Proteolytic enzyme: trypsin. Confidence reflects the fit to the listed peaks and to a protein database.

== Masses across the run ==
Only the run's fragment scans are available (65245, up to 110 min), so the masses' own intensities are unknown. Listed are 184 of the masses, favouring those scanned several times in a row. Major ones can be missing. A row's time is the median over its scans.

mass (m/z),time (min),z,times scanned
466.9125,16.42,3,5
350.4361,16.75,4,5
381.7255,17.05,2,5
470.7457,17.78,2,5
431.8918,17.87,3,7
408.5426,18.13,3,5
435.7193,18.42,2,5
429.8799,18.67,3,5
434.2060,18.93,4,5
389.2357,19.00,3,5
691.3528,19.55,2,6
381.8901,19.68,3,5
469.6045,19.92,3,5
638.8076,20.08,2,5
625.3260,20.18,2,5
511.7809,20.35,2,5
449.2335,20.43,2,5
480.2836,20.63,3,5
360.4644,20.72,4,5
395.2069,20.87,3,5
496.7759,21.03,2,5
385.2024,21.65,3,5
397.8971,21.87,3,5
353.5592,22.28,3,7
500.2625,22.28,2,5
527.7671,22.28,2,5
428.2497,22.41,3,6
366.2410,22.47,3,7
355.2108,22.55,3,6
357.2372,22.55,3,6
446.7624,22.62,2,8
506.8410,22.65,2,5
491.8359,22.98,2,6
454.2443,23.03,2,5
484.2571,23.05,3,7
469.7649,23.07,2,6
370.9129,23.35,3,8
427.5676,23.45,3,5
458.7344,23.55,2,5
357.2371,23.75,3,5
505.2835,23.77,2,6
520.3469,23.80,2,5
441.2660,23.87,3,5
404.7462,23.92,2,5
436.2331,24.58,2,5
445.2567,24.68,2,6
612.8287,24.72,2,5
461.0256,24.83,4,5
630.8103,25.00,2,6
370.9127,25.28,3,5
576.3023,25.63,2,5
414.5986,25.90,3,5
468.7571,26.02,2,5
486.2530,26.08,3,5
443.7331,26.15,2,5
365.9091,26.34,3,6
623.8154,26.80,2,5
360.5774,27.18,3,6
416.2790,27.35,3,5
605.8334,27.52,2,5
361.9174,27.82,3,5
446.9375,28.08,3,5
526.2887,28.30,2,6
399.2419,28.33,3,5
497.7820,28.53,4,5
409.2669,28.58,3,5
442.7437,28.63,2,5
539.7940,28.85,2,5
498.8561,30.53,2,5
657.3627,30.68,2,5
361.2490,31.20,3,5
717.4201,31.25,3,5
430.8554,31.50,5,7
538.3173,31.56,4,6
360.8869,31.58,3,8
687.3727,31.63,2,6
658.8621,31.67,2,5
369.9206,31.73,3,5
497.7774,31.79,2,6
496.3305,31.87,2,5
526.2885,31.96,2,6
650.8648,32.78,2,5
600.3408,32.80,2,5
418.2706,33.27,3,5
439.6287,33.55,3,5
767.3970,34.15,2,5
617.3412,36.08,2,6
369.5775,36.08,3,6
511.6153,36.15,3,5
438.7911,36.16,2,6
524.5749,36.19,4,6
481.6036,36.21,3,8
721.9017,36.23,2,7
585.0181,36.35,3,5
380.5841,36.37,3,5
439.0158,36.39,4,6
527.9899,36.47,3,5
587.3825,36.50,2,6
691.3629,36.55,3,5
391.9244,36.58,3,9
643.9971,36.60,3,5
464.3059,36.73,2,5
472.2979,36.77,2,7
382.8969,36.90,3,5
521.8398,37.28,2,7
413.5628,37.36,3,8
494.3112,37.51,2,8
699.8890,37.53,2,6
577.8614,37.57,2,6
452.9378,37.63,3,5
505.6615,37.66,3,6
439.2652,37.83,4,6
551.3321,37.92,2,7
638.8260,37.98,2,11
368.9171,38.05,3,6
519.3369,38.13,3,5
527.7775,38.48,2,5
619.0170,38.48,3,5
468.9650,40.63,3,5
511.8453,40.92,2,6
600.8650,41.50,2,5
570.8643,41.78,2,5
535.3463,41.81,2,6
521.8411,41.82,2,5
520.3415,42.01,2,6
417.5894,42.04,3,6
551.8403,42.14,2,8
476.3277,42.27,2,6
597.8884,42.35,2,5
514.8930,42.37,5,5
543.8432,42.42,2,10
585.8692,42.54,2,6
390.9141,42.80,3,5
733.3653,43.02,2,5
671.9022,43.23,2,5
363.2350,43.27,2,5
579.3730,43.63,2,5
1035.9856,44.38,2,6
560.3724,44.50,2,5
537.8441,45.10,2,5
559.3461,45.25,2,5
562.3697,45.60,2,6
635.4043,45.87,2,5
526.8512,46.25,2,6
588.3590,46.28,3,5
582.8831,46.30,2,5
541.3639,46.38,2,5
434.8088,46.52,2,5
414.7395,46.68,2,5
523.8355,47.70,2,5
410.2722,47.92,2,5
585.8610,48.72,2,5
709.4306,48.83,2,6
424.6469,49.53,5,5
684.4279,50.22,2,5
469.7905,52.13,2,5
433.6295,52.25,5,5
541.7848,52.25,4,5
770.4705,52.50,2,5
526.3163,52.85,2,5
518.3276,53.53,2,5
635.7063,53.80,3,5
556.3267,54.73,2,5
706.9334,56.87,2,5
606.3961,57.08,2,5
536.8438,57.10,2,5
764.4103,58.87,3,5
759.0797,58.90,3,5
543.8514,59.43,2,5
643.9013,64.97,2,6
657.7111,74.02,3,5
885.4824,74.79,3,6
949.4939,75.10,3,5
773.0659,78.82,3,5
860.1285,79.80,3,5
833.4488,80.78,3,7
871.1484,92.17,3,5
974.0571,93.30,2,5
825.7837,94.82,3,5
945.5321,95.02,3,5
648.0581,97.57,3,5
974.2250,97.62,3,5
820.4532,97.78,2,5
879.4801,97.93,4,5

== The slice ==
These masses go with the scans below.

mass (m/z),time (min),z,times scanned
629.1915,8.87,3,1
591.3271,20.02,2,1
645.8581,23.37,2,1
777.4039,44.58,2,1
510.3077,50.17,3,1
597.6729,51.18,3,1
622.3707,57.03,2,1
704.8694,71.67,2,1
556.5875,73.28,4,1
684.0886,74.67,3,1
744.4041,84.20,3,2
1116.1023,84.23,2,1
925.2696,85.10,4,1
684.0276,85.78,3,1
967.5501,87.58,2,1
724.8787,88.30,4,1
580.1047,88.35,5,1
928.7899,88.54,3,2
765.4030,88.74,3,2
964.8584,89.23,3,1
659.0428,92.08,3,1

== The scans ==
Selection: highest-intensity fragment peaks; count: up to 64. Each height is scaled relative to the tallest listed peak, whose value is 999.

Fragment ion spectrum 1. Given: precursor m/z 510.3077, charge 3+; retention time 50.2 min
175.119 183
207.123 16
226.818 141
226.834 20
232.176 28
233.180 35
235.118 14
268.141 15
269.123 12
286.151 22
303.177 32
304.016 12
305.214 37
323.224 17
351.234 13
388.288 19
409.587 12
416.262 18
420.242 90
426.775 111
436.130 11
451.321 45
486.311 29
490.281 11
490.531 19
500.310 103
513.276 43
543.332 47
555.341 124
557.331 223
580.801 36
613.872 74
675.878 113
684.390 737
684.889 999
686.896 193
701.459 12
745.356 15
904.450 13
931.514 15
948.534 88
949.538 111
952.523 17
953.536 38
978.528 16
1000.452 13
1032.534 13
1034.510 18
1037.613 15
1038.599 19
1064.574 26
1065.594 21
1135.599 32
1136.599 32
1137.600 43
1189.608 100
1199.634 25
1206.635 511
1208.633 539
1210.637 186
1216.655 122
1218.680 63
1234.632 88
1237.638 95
Ion assignments: 175.119 y1 +R, 303.177 y2 +Q, 416.262 y3 +L, 555.341 y6²⁺ +K[+304.2071]FN, 420.242 b1 +[+304.2071]-D, 426.775 b2²⁺ +K[+304.2071], 500.310 b3²⁺ +F, 557.331 b4²⁺ +N, 613.872 b5²⁺ +L, 286.151 y2-NH3, 513.276 y4-NH3, 305.214 whole tag
Possible sequences:
#1 [+304.2071]-DK[+304.2071]FNLQR (0.99)

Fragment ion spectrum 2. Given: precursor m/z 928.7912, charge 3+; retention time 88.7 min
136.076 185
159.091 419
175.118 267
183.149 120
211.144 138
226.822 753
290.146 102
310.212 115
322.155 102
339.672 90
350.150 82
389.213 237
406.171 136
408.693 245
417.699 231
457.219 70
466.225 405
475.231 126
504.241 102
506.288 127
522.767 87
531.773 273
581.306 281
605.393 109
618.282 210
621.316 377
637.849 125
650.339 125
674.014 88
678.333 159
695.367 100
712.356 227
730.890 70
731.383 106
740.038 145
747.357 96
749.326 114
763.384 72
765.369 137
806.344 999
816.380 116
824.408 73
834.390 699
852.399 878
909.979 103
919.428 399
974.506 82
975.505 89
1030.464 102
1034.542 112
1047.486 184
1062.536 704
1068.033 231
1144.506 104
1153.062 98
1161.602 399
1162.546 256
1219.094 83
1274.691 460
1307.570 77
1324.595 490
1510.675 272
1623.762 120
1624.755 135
Ion assignments: 175.118 y1 +R, 290.146 y2 +D, 389.213 y3 +V, 504.241 y4 +D, 618.282 y5 +N, 749.326 y6 +M, 806.344 y7 +G, 919.428 y8 +L, 1047.486 y9 +Q, 1324.595 y11 +YN, 1510.675 y12 +W, 1623.762 y13 +L, 506.288 b2 +[+304.2071]-SN, 621.316 b3 +N[+0.9840], 678.333 b4 +G, 765.369 b5 +S, 852.399 b6 +S, 1062.536 b8 +PL, 1161.602 b9 +V, 1274.691 b10 +L, 1030.464 y9-NH3, 1144.506 y10-NH3, 1307.570 y11-NH3, 747.357 b5-H2O, 834.390 b6-H2O, 650.339 a4, 824.408 a6, 1034.542 a8, 183.149 int(PL-CO), 211.144 int(PL), 310.212 int(PLV), 322.155 int(WY-CO), 350.150 int(WY), 406.171 int(YNQ), 136.076 imm. Y, 159.091 imm. W, 1624.755 y13 M+1
Possible sequences:
#1 [+304.2071]-SNN[+0.9840]GSSPLVLWYNQLGMNDVDR (0.98)

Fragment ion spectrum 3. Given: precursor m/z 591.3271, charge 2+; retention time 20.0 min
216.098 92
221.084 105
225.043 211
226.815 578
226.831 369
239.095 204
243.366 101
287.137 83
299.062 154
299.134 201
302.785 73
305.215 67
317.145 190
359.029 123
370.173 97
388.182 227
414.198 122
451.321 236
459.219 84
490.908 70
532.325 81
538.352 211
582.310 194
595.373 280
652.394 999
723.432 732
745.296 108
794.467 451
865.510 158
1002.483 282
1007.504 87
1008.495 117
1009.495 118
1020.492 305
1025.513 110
Ion assignments: 451.321 y1 +K[+304.2071], 538.352 y2 +S, 595.373 y3 +G, 652.394 y4 +G, 723.432 y5 +A, 794.467 y6 +A, 865.510 y7 +A, 317.145 b3 +TSQ, 388.182 b4 +A, 459.219 b5 +A, 299.134 b3-H2O, 370.173 b4-H2O, 216.098 int(SQ), 287.137 int(SQA), 305.215 whole tag
Possible sequences:
#1 TSQAAAGGSK[+304.2071] (0.99)

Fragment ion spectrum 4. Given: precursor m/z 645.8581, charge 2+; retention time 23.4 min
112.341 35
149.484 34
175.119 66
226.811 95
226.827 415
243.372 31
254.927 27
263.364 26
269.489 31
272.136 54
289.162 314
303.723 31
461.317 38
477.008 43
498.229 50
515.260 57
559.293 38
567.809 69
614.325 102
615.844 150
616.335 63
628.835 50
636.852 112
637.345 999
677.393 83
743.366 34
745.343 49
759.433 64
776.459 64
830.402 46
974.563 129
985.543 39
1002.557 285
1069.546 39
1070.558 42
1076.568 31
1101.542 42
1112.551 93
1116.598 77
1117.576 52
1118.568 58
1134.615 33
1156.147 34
Ion assignments: 175.119 y1 +R, 289.162 y2 +N, 515.260 y4 +PE, 614.325 y5 +V, 743.366 y6 +E, 830.402 y7 +S, 461.317 b1 +[+304.2071]-R, 677.393 b3 +SE, 776.459 b4 +V, 1002.557 b6 +PE, 1116.598 b7 +N, 272.136 y2-NH3, 498.229 y4-NH3, 759.433 b4-NH3, 974.563 a6, 636.852 prec-H2O²⁺, 637.345 prec-NH3²⁺
Possible sequences:
#1 [+304.2071]-RSEVPENR (0.99)

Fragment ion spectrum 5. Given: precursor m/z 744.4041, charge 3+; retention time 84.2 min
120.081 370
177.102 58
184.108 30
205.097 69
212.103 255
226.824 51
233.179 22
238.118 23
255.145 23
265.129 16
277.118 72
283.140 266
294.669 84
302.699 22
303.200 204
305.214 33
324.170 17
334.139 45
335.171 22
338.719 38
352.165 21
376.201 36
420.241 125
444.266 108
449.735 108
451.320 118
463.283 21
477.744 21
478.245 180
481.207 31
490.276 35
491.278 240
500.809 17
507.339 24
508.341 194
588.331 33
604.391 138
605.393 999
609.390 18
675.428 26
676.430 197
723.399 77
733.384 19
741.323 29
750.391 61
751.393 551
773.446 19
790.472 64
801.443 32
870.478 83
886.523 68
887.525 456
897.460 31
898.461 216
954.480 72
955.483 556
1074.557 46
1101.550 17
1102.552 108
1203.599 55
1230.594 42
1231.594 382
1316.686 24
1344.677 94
Ion assignments: 451.320 y1 +K[+304.2071], 508.341 y2 +G, 605.393 y3 +P, 303.200 y3²⁺, 676.430 y4 +A, 338.719 y4²⁺, 790.472 y5 +N, 887.525 y6 +P, 444.266 y6²⁺, 500.809 y7²⁺ +I, 420.241 b1 +[+304.2071]-D, 491.278 b2 +A, 588.331 b3 +P, 751.393 b4 +Y, 898.461 b5 +F, 955.483 b6 +G, 1102.552 b7 +F, 1231.594 b8 +E, 1344.677 b9 +I, 773.446 y5-NH3, 733.384 b4-H2O, 463.283 a2, 723.399 a4, 1074.557 a7, 1203.599 a8, 1316.686 a9, 177.102 int(FG-CO), 184.108 int(PN-CO), 205.097 int(FG), 212.103 int(PN), 277.118 int(FE), 283.140 int(PNA), 334.139 int(GFE), 352.165 int(FGF), 481.207 int(FGFE), 741.323 int(PYFGFE), 120.081 imm. F, 305.214 whole tag
Possible sequences:
#1 [+304.2071]-DAPYFGFEIPNAPGK[+304.2071] (0.99)

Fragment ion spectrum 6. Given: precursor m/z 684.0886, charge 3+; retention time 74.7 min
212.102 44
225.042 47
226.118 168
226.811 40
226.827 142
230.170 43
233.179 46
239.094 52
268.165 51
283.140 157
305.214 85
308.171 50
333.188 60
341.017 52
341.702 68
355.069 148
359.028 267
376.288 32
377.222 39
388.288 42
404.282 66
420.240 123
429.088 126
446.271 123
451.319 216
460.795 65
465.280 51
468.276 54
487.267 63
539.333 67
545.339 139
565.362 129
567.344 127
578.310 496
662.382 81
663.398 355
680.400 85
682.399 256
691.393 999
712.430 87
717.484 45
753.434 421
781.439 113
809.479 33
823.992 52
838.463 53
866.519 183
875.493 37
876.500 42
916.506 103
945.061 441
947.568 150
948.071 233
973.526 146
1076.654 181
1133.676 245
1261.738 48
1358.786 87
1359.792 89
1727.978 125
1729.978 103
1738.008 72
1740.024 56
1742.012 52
Ion assignments: 451.319 y1 +K[+304.2071], 460.795 y5²⁺, 823.992 y12²⁺, 404.282 b1 +[+304.2071]-V, 717.484 b4 +TLV, 376.288 a1, 305.214 whole tag
Possible sequences:
#1 [+304.2071]-VTLVQGIDREIAK[+304.2071] (0.90)
Likely co-fragmented peptide: [+304.2071]-DTGLPQGPLIAHVIASR/3 at m/z 683.73, with 333.188 y3, 446.271 y4, 545.339 y5, 578.310 b3, 682.399 y6, 691.393 b4, 753.434 y7, 866.519 y8, 916.506 b6, 973.526 b7, 1076.654 y10, 1133.676 y11, 1261.738 y12, 1358.786 y13

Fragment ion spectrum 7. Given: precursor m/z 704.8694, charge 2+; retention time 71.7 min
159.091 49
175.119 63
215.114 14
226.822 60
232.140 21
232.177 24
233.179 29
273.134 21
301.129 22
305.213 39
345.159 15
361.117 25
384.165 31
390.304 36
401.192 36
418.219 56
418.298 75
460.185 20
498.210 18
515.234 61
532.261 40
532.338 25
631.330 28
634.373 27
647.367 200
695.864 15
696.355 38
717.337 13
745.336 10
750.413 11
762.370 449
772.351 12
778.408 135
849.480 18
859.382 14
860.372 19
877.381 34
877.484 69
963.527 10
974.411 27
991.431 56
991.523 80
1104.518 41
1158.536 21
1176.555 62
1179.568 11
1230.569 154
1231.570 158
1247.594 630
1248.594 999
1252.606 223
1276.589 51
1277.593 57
Ion assignments: 175.119 y1 +R, 232.140 y2 +G, 418.219 y3 +W, 532.261 y4 +N, 631.330 y5 +V, 762.370 y6 +M, 991.431 y8 +ND, 418.298 b1 +[+304.2071]-L, 532.338 b2 +N, 647.367 b3 +D, 778.408 b4 +M, 991.523 b6 +VN, 215.114 y2-NH3, 401.192 y3-NH3, 515.234 y4-NH3, 859.382 y7-H2O, 860.372 y7-NH3, 974.411 y8-NH3, 390.304 a1, 750.413 a4, 963.527 a6, 695.864 prec-H2O²⁺, 696.355 prec-NH3²⁺, 345.159 int(MVN), 361.117 int(NDM), 460.185 int(NDMV), 159.091 imm. W, 305.213 whole tag
Possible sequences:
#1 [+304.2071]-LNDMVNWGR (0.99)

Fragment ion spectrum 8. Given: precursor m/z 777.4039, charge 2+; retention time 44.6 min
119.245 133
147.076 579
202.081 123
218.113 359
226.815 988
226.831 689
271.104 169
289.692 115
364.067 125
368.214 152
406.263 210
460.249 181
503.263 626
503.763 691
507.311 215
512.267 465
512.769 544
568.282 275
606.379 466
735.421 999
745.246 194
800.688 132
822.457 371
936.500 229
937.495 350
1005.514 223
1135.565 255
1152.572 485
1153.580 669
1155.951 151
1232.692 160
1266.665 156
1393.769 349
Ion assignments: 147.076 y1 +Q, 218.113 y2 +A, 406.263 b1 +[+304.2071]-T, 507.311 b2 +T, 606.379 b3 +V, 735.421 b4 +E, 822.457 b5 +S, 936.500 b6 +N, 1152.572 b8 +SE, 1005.514 b7-H2O, 1153.580 b8 M+1
Possible sequences:
#1 [+304.2071]-TTVESNSELAAQ (0.99)

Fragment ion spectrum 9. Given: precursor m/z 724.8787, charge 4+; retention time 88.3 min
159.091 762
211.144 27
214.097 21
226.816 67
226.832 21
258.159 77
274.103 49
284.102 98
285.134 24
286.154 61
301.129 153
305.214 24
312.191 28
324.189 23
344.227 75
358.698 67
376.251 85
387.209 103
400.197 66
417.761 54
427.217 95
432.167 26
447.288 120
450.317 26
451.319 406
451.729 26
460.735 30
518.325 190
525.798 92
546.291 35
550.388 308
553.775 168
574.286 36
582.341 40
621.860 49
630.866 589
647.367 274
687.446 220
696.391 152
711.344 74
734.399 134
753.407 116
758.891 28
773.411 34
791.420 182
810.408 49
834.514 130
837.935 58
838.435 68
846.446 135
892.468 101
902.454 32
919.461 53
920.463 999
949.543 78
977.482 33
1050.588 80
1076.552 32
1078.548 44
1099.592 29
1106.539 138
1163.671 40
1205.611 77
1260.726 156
Ion assignments: 451.319 y1 +K[+304.2071], 550.388 y2 +V, 687.446 y3 +H, 344.227 y3²⁺, 834.514 y4 +F, 417.761 y4²⁺, 949.543 y5 +D, 1050.588 y6 +T, 525.798 y6²⁺, 1163.671 y7 +L, 582.341 y7²⁺, 1260.726 y8 +P, 630.866 y8²⁺, 696.391 y9²⁺ +M, 753.407 y10²⁺ +N, 846.446 y11²⁺ +W, 376.251 b1 +[+304.2071]-A, 447.288 b2 +A, 518.325 b3 +A, 647.367 b4 +E, 734.399 b5 +S, 791.420 b6 +G, 920.463 b7 +E, 1106.539 b8 +W, 1205.611 b9 +V, 621.860 y8-H2O²⁺, 837.935 y11-NH3²⁺, 773.411 b6-H2O, 902.454 b7-H2O, 892.468 a7, 1078.548 a8, 211.144 int(PL), 258.159 int(WV-CO), 274.103 int(ESG), 285.134 int(FH), 286.154 int(WV), 301.129 int(WN), 312.191 int(PLT), 400.197 int(VWN), 427.217 int(PLTD), 432.167 int(WNM), 574.286 int(PLTDF), 711.344 int(PLTDFH), 159.091 imm. W, 305.214 whole tag, 838.435 y11-NH3²⁺ M+1
Possible sequences:
#1 [+304.2071]-AAAESGEWVWNMPLTDFHVK[+304.2071] (0.99)

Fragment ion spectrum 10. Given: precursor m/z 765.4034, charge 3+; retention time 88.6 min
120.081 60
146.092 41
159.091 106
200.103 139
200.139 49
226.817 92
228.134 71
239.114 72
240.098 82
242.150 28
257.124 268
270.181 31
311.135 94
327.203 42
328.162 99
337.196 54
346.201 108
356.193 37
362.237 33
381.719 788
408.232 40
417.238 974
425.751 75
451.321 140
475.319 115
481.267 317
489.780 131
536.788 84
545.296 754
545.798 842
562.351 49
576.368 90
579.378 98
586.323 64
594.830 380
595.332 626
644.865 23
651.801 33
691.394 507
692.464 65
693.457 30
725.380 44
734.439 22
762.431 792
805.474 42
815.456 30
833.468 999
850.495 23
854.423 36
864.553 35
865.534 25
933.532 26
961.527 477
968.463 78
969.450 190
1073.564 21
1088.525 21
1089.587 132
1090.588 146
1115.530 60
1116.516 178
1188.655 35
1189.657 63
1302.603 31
Ion assignments: 451.321 y1 +K[+304.2071], 579.378 y2 +Q, 692.464 y3 +L, 864.553 y5 +TA, 362.237 b1 +[+304.2071]-G, 725.380 b4 +Q[+0.9840]SF, 854.423 b5 +E, 969.450 b6 +D, 1116.516 b7 +F, 1302.603 b8 +W, 562.351 y2-NH3, 1088.525 a7, 120.081 imm. F, 159.091 imm. W
Possible sequences:
#1 [+304.2071]-GQ[+0.9840]SFEDFWQTALQK[+304.2071] (0.85)

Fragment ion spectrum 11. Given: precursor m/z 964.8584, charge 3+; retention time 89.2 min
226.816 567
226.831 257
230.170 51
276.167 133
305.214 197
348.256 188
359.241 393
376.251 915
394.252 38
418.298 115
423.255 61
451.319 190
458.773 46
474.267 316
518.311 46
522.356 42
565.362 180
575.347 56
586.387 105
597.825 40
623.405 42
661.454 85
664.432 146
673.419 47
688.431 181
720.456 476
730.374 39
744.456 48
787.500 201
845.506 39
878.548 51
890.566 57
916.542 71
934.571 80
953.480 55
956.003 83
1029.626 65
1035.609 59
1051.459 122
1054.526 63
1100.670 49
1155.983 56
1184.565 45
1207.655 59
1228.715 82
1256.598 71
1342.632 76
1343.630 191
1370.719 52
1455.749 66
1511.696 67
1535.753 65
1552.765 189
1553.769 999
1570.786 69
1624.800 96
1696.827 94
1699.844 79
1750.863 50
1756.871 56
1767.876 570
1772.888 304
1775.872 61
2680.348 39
Ion assignments: 451.319 y1 +K[+304.2071], 522.356 y2 +A, 623.405 y3 +T, 720.456 y4 +P, 890.566 y6 +GL, 575.347 b3 +[+304.2071]-NGV, 688.431 b4 +L, 787.500 b5 +V, 934.571 b6 +F, 1035.609 b7 +T, 1207.655 b9 +GD, 1370.719 b10 +Y, 305.214 whole tag
Possible sequences:
#1 [+304.2071]-NGVLVFTGDYFLDEQGLPTAK[+304.2071] (0.99)
Likely co-fragmented peptide: [+304.2071]-APISAMTSYIDDALR/2 at m/z 964.51, with 359.241 y3, 474.267 y4, 586.387 b3, 673.419 b4, 744.456 b5, 1184.565 y10, 1342.632 y12, 1552.765 y14

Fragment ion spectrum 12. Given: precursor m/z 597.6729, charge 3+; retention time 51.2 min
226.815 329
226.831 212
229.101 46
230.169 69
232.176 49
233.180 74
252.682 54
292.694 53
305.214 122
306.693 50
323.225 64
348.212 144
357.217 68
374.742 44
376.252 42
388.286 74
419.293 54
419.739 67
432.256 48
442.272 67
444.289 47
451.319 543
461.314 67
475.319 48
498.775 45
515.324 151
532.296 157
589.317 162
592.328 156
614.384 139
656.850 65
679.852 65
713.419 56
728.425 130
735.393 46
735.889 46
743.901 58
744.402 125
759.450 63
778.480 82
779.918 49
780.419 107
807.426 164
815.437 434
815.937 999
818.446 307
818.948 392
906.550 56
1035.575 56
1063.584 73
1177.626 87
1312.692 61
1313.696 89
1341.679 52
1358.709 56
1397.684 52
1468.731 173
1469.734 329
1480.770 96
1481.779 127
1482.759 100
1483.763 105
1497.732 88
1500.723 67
Ion assignments: 451.319 y1 +K[+304.2071], 614.384 y2 +Y, 728.425 y3 +N, 461.314 b1 +[+304.2071]-R, 432.256 b5²⁺, 1063.584 b7 +AE, 532.296 b7²⁺, 1177.626 b8 +N, 589.317 b8²⁺, 1312.692 y9-H2O, 656.850 y9-H2O²⁺, 515.324 b2-NH3, 306.693 b3-NH3²⁺, 759.450 b4-NH3, 305.214 whole tag, 1313.696 y9-H2O M+1
Possible sequences:
#1 [+304.2071]-RAPFSAENYK[+304.2071] (0.99)

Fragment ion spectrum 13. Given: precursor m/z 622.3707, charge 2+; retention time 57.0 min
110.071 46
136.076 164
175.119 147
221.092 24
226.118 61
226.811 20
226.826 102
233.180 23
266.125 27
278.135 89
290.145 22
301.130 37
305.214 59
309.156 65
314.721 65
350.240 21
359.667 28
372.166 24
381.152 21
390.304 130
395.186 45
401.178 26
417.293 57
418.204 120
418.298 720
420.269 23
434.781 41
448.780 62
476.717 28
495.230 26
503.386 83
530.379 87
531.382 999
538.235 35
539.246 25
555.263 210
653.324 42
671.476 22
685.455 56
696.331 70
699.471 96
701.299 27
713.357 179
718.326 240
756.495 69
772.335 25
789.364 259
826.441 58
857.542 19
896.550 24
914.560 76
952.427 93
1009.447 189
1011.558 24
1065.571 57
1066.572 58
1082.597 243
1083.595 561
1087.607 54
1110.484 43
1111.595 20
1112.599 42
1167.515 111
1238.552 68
Ion assignments: 175.119 y1 +R, 713.357 y7, 826.441 y8 +L, 418.298 b1 +[+304.2071]-L, 531.382 b2 +L, 685.455 b4 +PG, 696.331 y7-NH3, 390.304 a1, 503.386 a2, 539.246 int(PGPTGE), 305.214 whole tag
Possible sequences:
#1 [+304.2071]-LLPGPTGER (0.95)
Likely co-fragmented peptide: [+304.2071]-LIPAGTGYAYHQDR/3 at m/z 622.67, with 290.145 y2, 418.204 y3, 555.263 y4, 699.471 b4, 718.326 y5, 756.495 b5, 789.364 y6, 857.542 b6, 914.560 b7, 952.427 y7, 1009.447 y8, 1167.515 y10, 1238.552 y11

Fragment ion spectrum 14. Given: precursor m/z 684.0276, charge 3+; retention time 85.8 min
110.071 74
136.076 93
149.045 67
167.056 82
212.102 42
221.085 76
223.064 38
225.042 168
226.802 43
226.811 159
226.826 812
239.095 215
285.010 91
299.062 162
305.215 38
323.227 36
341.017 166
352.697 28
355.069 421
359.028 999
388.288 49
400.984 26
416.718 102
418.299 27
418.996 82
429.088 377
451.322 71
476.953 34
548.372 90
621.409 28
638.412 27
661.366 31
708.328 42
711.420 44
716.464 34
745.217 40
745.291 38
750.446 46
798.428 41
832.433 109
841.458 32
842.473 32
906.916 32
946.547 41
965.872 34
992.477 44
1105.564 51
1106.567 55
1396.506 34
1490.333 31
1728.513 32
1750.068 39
Ion assignments: 708.328 y5, 992.477 y8 +NAV, 1105.564 y9 +I, 661.366 b4, 832.433 b6 +NG, 305.215 whole tag, 1106.567 y9 M+1
Possible sequences:
#1 [+304.2071]-GPMANGIINAVFQEER (0.75)

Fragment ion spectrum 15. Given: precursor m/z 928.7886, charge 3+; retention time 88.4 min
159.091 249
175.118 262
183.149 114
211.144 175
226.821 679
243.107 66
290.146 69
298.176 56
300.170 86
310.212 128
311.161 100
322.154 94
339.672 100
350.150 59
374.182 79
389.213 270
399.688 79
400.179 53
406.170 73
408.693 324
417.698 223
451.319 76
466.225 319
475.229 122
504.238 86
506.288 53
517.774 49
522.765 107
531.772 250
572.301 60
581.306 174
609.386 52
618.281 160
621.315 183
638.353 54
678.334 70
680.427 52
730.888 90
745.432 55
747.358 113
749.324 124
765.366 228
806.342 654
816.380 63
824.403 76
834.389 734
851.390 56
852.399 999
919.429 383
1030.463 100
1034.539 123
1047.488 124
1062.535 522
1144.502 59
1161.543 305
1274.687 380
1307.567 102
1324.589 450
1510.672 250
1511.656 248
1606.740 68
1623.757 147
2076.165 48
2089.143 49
The same precursor as scan 2 and at about the same time. Recurring here: scan 2's y5, y6, y7, y8, y9, y11, y12 and y13.
Ion assignments: 175.118 y1 +R, 290.146 y2 +D, 389.213 y3 +V, 504.238 y4 +D, 618.281 y5 +N, 749.324 y6 +M, 806.342 y7 +G, 919.429 y8 +L, 1047.488 y9 +Q, 1324.589 y11 +YN, 1510.672 y12 +W, 1623.757 y13 +L, 506.288 b2 +[+304.2071]-SN, 621.315 b3 +N[+0.9840], 678.334 b4 +G, 765.366 b5 +S, 852.399 b6 +S, 1062.535 b8 +PL, 1274.687 b10 +VL, 1030.463 y9-NH3, 1144.502 y10-NH3, 1307.567 y11-NH3, 1606.740 y13-NH3, 747.358 b5-H2O, 834.389 b6-H2O, 824.403 a6, 1034.539 a8, 183.149 int(PL-CO), 211.144 int(PL), 243.107 int(NQ), 298.176 int(SPL), 300.170 int(LW), 310.212 int(PLV), 322.154 int(WY-CO), 350.150 int(WY), 406.170 int(YNQ), 159.091 imm. W
Possible sequences:
#1 [+304.2071]-SNN[+0.9840]GSSPLVLWYNQLGMNDVDR (0.98)

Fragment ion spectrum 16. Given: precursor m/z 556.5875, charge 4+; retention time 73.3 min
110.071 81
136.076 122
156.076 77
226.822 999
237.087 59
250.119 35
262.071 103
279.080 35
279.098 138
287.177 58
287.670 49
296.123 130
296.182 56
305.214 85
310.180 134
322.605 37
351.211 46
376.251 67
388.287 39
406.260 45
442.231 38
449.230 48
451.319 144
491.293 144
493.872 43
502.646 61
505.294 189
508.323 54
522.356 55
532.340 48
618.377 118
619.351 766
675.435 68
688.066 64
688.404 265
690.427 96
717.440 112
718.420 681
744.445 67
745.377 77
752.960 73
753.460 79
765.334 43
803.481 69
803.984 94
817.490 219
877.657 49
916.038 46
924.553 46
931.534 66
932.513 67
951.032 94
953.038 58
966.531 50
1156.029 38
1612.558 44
Ion assignments: 287.177 y4²⁺, 717.440 y9²⁺, 752.960 y10²⁺ +A, 803.481 y11²⁺ +T, 924.553 y13²⁺ +EI, 376.251 b1 +[+304.2071]-A, 505.294 b2 +E, 618.377 b3 +I, 744.445 y10-NH3²⁺, 916.038 y13-NH3²⁺, 817.490 b10-NH3²⁺, 305.214 whole tag, 753.460 y10²⁺ M+1, 803.984 y11²⁺ M+1
Possible sequences:
#1 [+304.2071]-AEITASLVK[+304.2071]ELRER (0.90)

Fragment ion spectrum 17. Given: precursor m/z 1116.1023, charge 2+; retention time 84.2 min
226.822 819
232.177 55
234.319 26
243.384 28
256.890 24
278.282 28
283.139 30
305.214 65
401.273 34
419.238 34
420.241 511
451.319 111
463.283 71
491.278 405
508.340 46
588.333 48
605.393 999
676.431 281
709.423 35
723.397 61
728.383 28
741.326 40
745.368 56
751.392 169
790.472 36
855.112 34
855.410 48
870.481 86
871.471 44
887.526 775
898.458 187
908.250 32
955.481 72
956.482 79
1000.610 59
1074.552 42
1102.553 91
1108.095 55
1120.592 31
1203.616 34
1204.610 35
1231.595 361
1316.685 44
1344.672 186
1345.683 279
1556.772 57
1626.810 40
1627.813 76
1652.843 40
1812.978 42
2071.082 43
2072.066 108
The same neutral mass as scan 5, in a different charge state and at about the same time. Recurring here: that scan's b8, b9, y1, y2, y3, y4, y5 and y6.
Ion assignments: 451.319 y1 +K[+304.2071], 508.340 y2 +G, 605.393 y3 +P, 676.431 y4 +A, 790.472 y5 +N, 887.526 y6 +P, 1000.610 y7 +I, 420.241 b1 +[+304.2071]-D, 491.278 b2 +A, 588.333 b3 +P, 751.392 b4 +Y, 898.458 b5 +F, 955.481 b6 +G, 1102.553 b7 +F, 1231.595 b8 +E, 1344.672 b9 +I, 1626.810 b12 +PNA, 463.283 a2, 723.397 a4, 1074.552 a7, 1316.685 a9, 283.139 int(PNA), 741.326 int(PYFGFE), 305.214 whole tag, 956.482 b6 M+1, 1345.683 b9 M+1, 1627.813 b12 M+1
Possible sequences:
#1 [+304.2071]-DAPYFGFEIPNAPGK[+304.2071] (0.99)

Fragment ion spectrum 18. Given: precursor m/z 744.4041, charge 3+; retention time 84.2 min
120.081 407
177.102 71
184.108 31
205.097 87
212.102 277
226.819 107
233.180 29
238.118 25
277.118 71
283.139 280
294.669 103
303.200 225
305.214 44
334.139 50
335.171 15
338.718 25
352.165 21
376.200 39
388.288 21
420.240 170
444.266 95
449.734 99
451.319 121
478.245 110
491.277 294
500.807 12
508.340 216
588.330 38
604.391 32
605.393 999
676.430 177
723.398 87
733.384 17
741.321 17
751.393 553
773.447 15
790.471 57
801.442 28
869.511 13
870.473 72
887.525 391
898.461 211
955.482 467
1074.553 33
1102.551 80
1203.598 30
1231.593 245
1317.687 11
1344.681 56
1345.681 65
The same precursor as scan 5 and at about the same time. Recurring here: that scan's y3, y3²⁺, y4, y4²⁺, y5, y6, y6²⁺ and y7²⁺.
Ion assignments: 451.319 y1 +K[+304.2071], 508.340 y2 +G, 605.393 y3 +P, 303.200 y3²⁺, 676.430 y4 +A, 338.718 y4²⁺, 790.471 y5 +N, 887.525 y6 +P, 444.266 y6²⁺, 500.807 y7²⁺ +I, 420.240 b1 +[+304.2071]-D, 491.277 b2 +A, 588.330 b3 +P, 751.393 b4 +Y, 898.461 b5 +F, 955.482 b6 +G, 1102.551 b7 +F, 1231.593 b8 +E, 1344.681 b9 +I, 773.447 y5-NH3, 733.384 b4-H2O, 723.398 a4, 1074.553 a7, 1203.598 a8, 177.102 int(FG-CO), 184.108 int(PN-CO), 205.097 int(FG), 212.102 int(PN), 277.118 int(FE), 283.139 int(PNA), 334.139 int(GFE), 352.165 int(FGF), 741.321 int(PYFGFE), 120.081 imm. F, 305.214 whole tag, 1345.681 b9 M+1
Possible sequences:
#1 [+304.2071]-DAPYFGFEIPNAPGK[+304.2071] (0.99)

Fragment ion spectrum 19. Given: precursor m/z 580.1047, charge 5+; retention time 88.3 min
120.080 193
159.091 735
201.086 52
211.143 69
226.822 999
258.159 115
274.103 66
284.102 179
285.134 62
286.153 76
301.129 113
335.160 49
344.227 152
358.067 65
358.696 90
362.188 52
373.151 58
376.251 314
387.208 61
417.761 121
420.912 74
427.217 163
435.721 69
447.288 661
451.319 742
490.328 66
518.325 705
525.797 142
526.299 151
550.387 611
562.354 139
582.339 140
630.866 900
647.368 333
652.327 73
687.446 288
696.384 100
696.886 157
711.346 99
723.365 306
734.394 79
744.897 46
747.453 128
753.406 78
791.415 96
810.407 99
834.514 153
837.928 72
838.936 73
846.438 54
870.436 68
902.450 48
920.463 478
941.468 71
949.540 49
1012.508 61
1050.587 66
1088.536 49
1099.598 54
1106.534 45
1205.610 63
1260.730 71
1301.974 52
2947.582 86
The same neutral mass as scan 9, at another charge and at about the same time. Recurring here: that scan's y5, y6, y6²⁺, y7²⁺, y8, y8²⁺, y9²⁺ and y10²⁺.
Ion assignments: 451.319 y1 +K[+304.2071], 550.387 y2 +V, 687.446 y3 +H, 344.227 y3²⁺, 834.514 y4 +F, 417.761 y4²⁺, 949.540 y5 +D, 1050.587 y6 +T, 525.797 y6²⁺, 582.339 y7²⁺ +L, 1260.730 y8 +P, 630.866 y8²⁺, 420.912 y8³⁺, 696.384 y9²⁺ +M, 753.406 y10²⁺ +N, 376.251 b1 +[+304.2071]-A, 447.288 b2 +A, 518.325 b3 +A, 647.368 b4 +E, 734.394 b5 +S, 791.415 b6 +G, 920.463 b7 +E, 1106.534 b8 +W, 1205.610 b9 +V, 744.897 y10-NH3²⁺, 837.928 y11-NH3²⁺, 902.450 b7-H2O, 1088.536 b8-H2O, 490.328 a3, 201.086 int(AE), 211.143 int(PL), 258.159 int(WV-CO), 274.103 int(ESG), 285.134 int(FH), 286.153 int(WV), 301.129 int(WN), 373.151 int(GEW), 427.217 int(PLTD), 711.346 int(PLTDFH), 120.080 imm. F, 159.091 imm. W, 526.299 y6²⁺ M+1, 696.886 y9²⁺ M+1
Possible sequences:
#1 [+304.2071]-AAAESGEWVWNMPLTDFHVK[+304.2071] (0.99)

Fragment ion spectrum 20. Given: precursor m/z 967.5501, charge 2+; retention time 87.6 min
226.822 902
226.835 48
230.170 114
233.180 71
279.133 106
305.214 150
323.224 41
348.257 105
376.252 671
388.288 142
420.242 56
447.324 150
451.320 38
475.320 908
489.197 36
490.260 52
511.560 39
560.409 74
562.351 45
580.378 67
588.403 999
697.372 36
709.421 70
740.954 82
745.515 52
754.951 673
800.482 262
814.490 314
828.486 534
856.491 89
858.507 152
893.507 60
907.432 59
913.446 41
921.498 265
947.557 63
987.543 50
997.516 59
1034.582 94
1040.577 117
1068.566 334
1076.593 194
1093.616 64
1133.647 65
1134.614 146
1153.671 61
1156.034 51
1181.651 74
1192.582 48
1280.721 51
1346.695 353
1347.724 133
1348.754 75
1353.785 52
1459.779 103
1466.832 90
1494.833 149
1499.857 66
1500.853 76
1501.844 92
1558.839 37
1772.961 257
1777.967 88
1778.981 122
Ion assignments: 279.133 y2 +PY, 858.507 y4 +K[+304.2071]F, 987.543 y5 +E, 1134.614 y6 +F, 1346.695 y8 +PD, 1459.779 y9 +L, 1558.839 y10 +V, 376.252 b1 +[+304.2071]-A, 475.320 b2 +V, 588.403 b3 +L, 800.482 b5 +PD, 947.557 b6 +F, 1076.593 b7 +E, 754.951 b8²⁺ +K[+304.2071], 828.486 b9²⁺ +F, 348.257 a1, 447.324 a2, 560.409 a3, 489.197 int(PDFE), 562.351 int(EK[+304.2071]), 580.378 int(K[+304.2071]F), 709.421 int(FEK[+304.2071]), 856.491 int(FEK[+304.2071]F), 921.498 int(PDFEK[+304.2071]), 1068.566 int(PDFEK[+304.2071]F), 305.214 whole tag
Possible sequences:
#1 [+304.2071]-AVLPDFEK[+304.2071]FPY (0.99)

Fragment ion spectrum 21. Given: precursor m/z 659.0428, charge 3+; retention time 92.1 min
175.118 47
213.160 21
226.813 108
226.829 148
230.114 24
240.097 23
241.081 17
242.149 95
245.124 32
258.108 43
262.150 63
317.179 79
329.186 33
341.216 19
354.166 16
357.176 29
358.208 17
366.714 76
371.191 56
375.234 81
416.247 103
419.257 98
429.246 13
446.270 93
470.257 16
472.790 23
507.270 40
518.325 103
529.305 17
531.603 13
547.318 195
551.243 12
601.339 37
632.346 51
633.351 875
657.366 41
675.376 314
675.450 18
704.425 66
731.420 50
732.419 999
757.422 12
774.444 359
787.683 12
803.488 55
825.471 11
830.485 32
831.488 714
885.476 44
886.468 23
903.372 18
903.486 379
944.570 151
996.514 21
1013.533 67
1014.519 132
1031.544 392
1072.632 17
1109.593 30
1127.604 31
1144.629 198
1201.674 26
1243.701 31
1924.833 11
Ion assignments: 175.118 y1 +R, 262.150 y2 +S, 375.234 y3 +L, 446.270 y4 +A, 547.318 y5 +T, 675.376 y6 +Q, 774.444 y7 +V, 903.486 y8 +E, 1031.544 y9 +Q, 1144.629 y10 +L, 1243.701 y11 +V, 419.257 b1 +[+304.2071]-N, 518.325 b2 +V, 633.351 b3 +D, 732.419 b4 +V, 831.488 b5 +V, 944.570 b6 +L, 1072.632 b7 +Q, 1201.674 b8 +E, 245.124 y2-NH3, 358.208 y3-NH3, 429.246 y4-NH3, 529.305 y5-H2O, 657.366 y6-H2O, 329.186 y6-H2O²⁺, 757.422 y7-NH3, 885.476 y8-H2O, 886.468 y8-NH3, 1013.533 y9-H2O, 1014.519 y9-NH3, 507.270 y9-H2O²⁺, 1127.604 y10-NH3, 704.425 a4, 803.488 a5, 213.160 int(VL), 230.114 int(QT), 240.097 int(QE-H2O), 242.149 int(LQ), 258.108 int(QE), 341.216 int(VLQ), 357.176 int(QEV), 371.191 int(LQE), 470.257 int(VLQE)
Possible sequences:
#1 [+304.2071]-NVDVVLQEVQTALSR (0.99)

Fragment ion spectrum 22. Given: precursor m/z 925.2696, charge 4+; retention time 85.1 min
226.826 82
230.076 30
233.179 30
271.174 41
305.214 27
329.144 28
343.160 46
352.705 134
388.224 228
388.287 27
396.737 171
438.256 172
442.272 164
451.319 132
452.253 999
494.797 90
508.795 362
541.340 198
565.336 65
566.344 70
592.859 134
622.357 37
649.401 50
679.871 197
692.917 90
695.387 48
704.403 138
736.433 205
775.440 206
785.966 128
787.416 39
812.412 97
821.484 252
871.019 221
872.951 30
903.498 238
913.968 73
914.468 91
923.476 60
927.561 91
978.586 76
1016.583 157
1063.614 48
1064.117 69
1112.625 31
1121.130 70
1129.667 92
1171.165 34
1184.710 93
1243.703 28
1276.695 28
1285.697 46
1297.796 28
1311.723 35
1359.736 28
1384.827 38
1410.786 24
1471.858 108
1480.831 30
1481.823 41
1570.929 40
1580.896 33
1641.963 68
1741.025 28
Ion assignments: 451.319 y1 +K[+304.2071], 566.344 y2 +D, 695.387 y3 +E, 1184.710 y5 +GK[+304.2071], 592.859 y5²⁺, 1297.796 y6 +L, 649.401 y6²⁺, 1384.827 y7 +S, 692.917 y7²⁺, 1471.858 y8 +S, 736.433 y8²⁺, 1570.929 y9 +V, 785.966 y9²⁺, 1641.963 y10 +A, 821.484 y10²⁺, 1741.025 y11 +V, 871.019 y11²⁺, 927.561 y12²⁺ +L, 1063.614 y15²⁺ +GNT, 1121.130 y16²⁺ +D, 442.272 b1 +[+304.2071]-H, 541.340 b2 +V, 271.174 b2²⁺, 704.403 b3 +Y, 352.705 b3²⁺, 775.440 b4 +A, 388.224 b4²⁺, 903.498 b5 +Q, 452.253 b5²⁺, 1016.583 b6 +I, 508.795 b6²⁺, 1129.667 b7 +I, 565.336 b7²⁺, 1243.703 b8 +N, 622.357 b8²⁺, 679.871 b9²⁺ +D, 1276.695 y19-NH3²⁺, 913.968 b14-H2O²⁺, 914.468 b14-NH3²⁺, 230.076 int(ND), 329.144 int(NDV), 343.160 int(IND), 305.214 whole tag, 1064.117 y15²⁺ M+1
Possible sequences:
#1 [+304.2071]-HVYAQIINDVDGNTLVAVSSLGK[+304.2071]EDK[+304.2071] (0.99)

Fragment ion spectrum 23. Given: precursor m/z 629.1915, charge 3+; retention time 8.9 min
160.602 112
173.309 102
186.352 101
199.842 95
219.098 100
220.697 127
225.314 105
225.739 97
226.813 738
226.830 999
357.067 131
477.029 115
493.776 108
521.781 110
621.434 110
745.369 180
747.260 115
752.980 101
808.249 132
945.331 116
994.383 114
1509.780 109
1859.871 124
Ion assignments: -
Possible sequences: no reliable match

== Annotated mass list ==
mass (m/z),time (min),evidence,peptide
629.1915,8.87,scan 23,no label
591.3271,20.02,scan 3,TSQAAAGGSK[+304.2071]
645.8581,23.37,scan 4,[+304.2071]-RSEVPENR
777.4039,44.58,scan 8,[+304.2071]-TTVESNSELAAQ
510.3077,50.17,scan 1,[+304.2071]-DK[+304.2071]FNLQR
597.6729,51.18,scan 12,[+304.2071]-RAPFSAENYK[+304.2071]
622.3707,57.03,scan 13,[+304.2071]-LLPGPTGER
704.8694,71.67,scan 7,[+304.2071]-LNDMVNWGR
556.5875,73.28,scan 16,[+304.2071]-AEITASLVK[+304.2071]ELRER
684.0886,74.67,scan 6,[+304.2071]-VTLVQGIDREIAK[+304.2071]
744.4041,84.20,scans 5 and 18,[+304.2071]-DAPYFGFEIPNAPGK[+304.2071]
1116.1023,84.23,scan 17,[+304.2071]-DAPYFGFEIPNAPGK[+304.2071]
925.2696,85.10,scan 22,[+304.2071]-HVYAQIINDVDGNTLVAVSSLGK[+304.2071]EDK[+304.2071]
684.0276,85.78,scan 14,[+304.2071]-GPMANGIINAVFQEER (uncertain)
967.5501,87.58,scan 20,[+304.2071]-AVLPDFEK[+304.2071]FPY
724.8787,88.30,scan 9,[+304.2071]-AAAESGEWVWNMPLTDFHVK[+304.2071]
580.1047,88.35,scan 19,[+304.2071]-AAAESGEWVWNMPLTDFHVK[+304.2071]
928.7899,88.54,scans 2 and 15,[+304.2071]-SNN[+0.9840]GSSPLVLWYNQLGMNDVDR
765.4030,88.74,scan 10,[+304.2071]-GQ[+0.9840]SFEDFWQTALQK[+304.2071]
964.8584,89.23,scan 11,[+304.2071]-NGVLVFTGDYFLDEQGLPTAK[+304.2071]
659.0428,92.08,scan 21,[+304.2071]-NVDVVLQEVQTALSR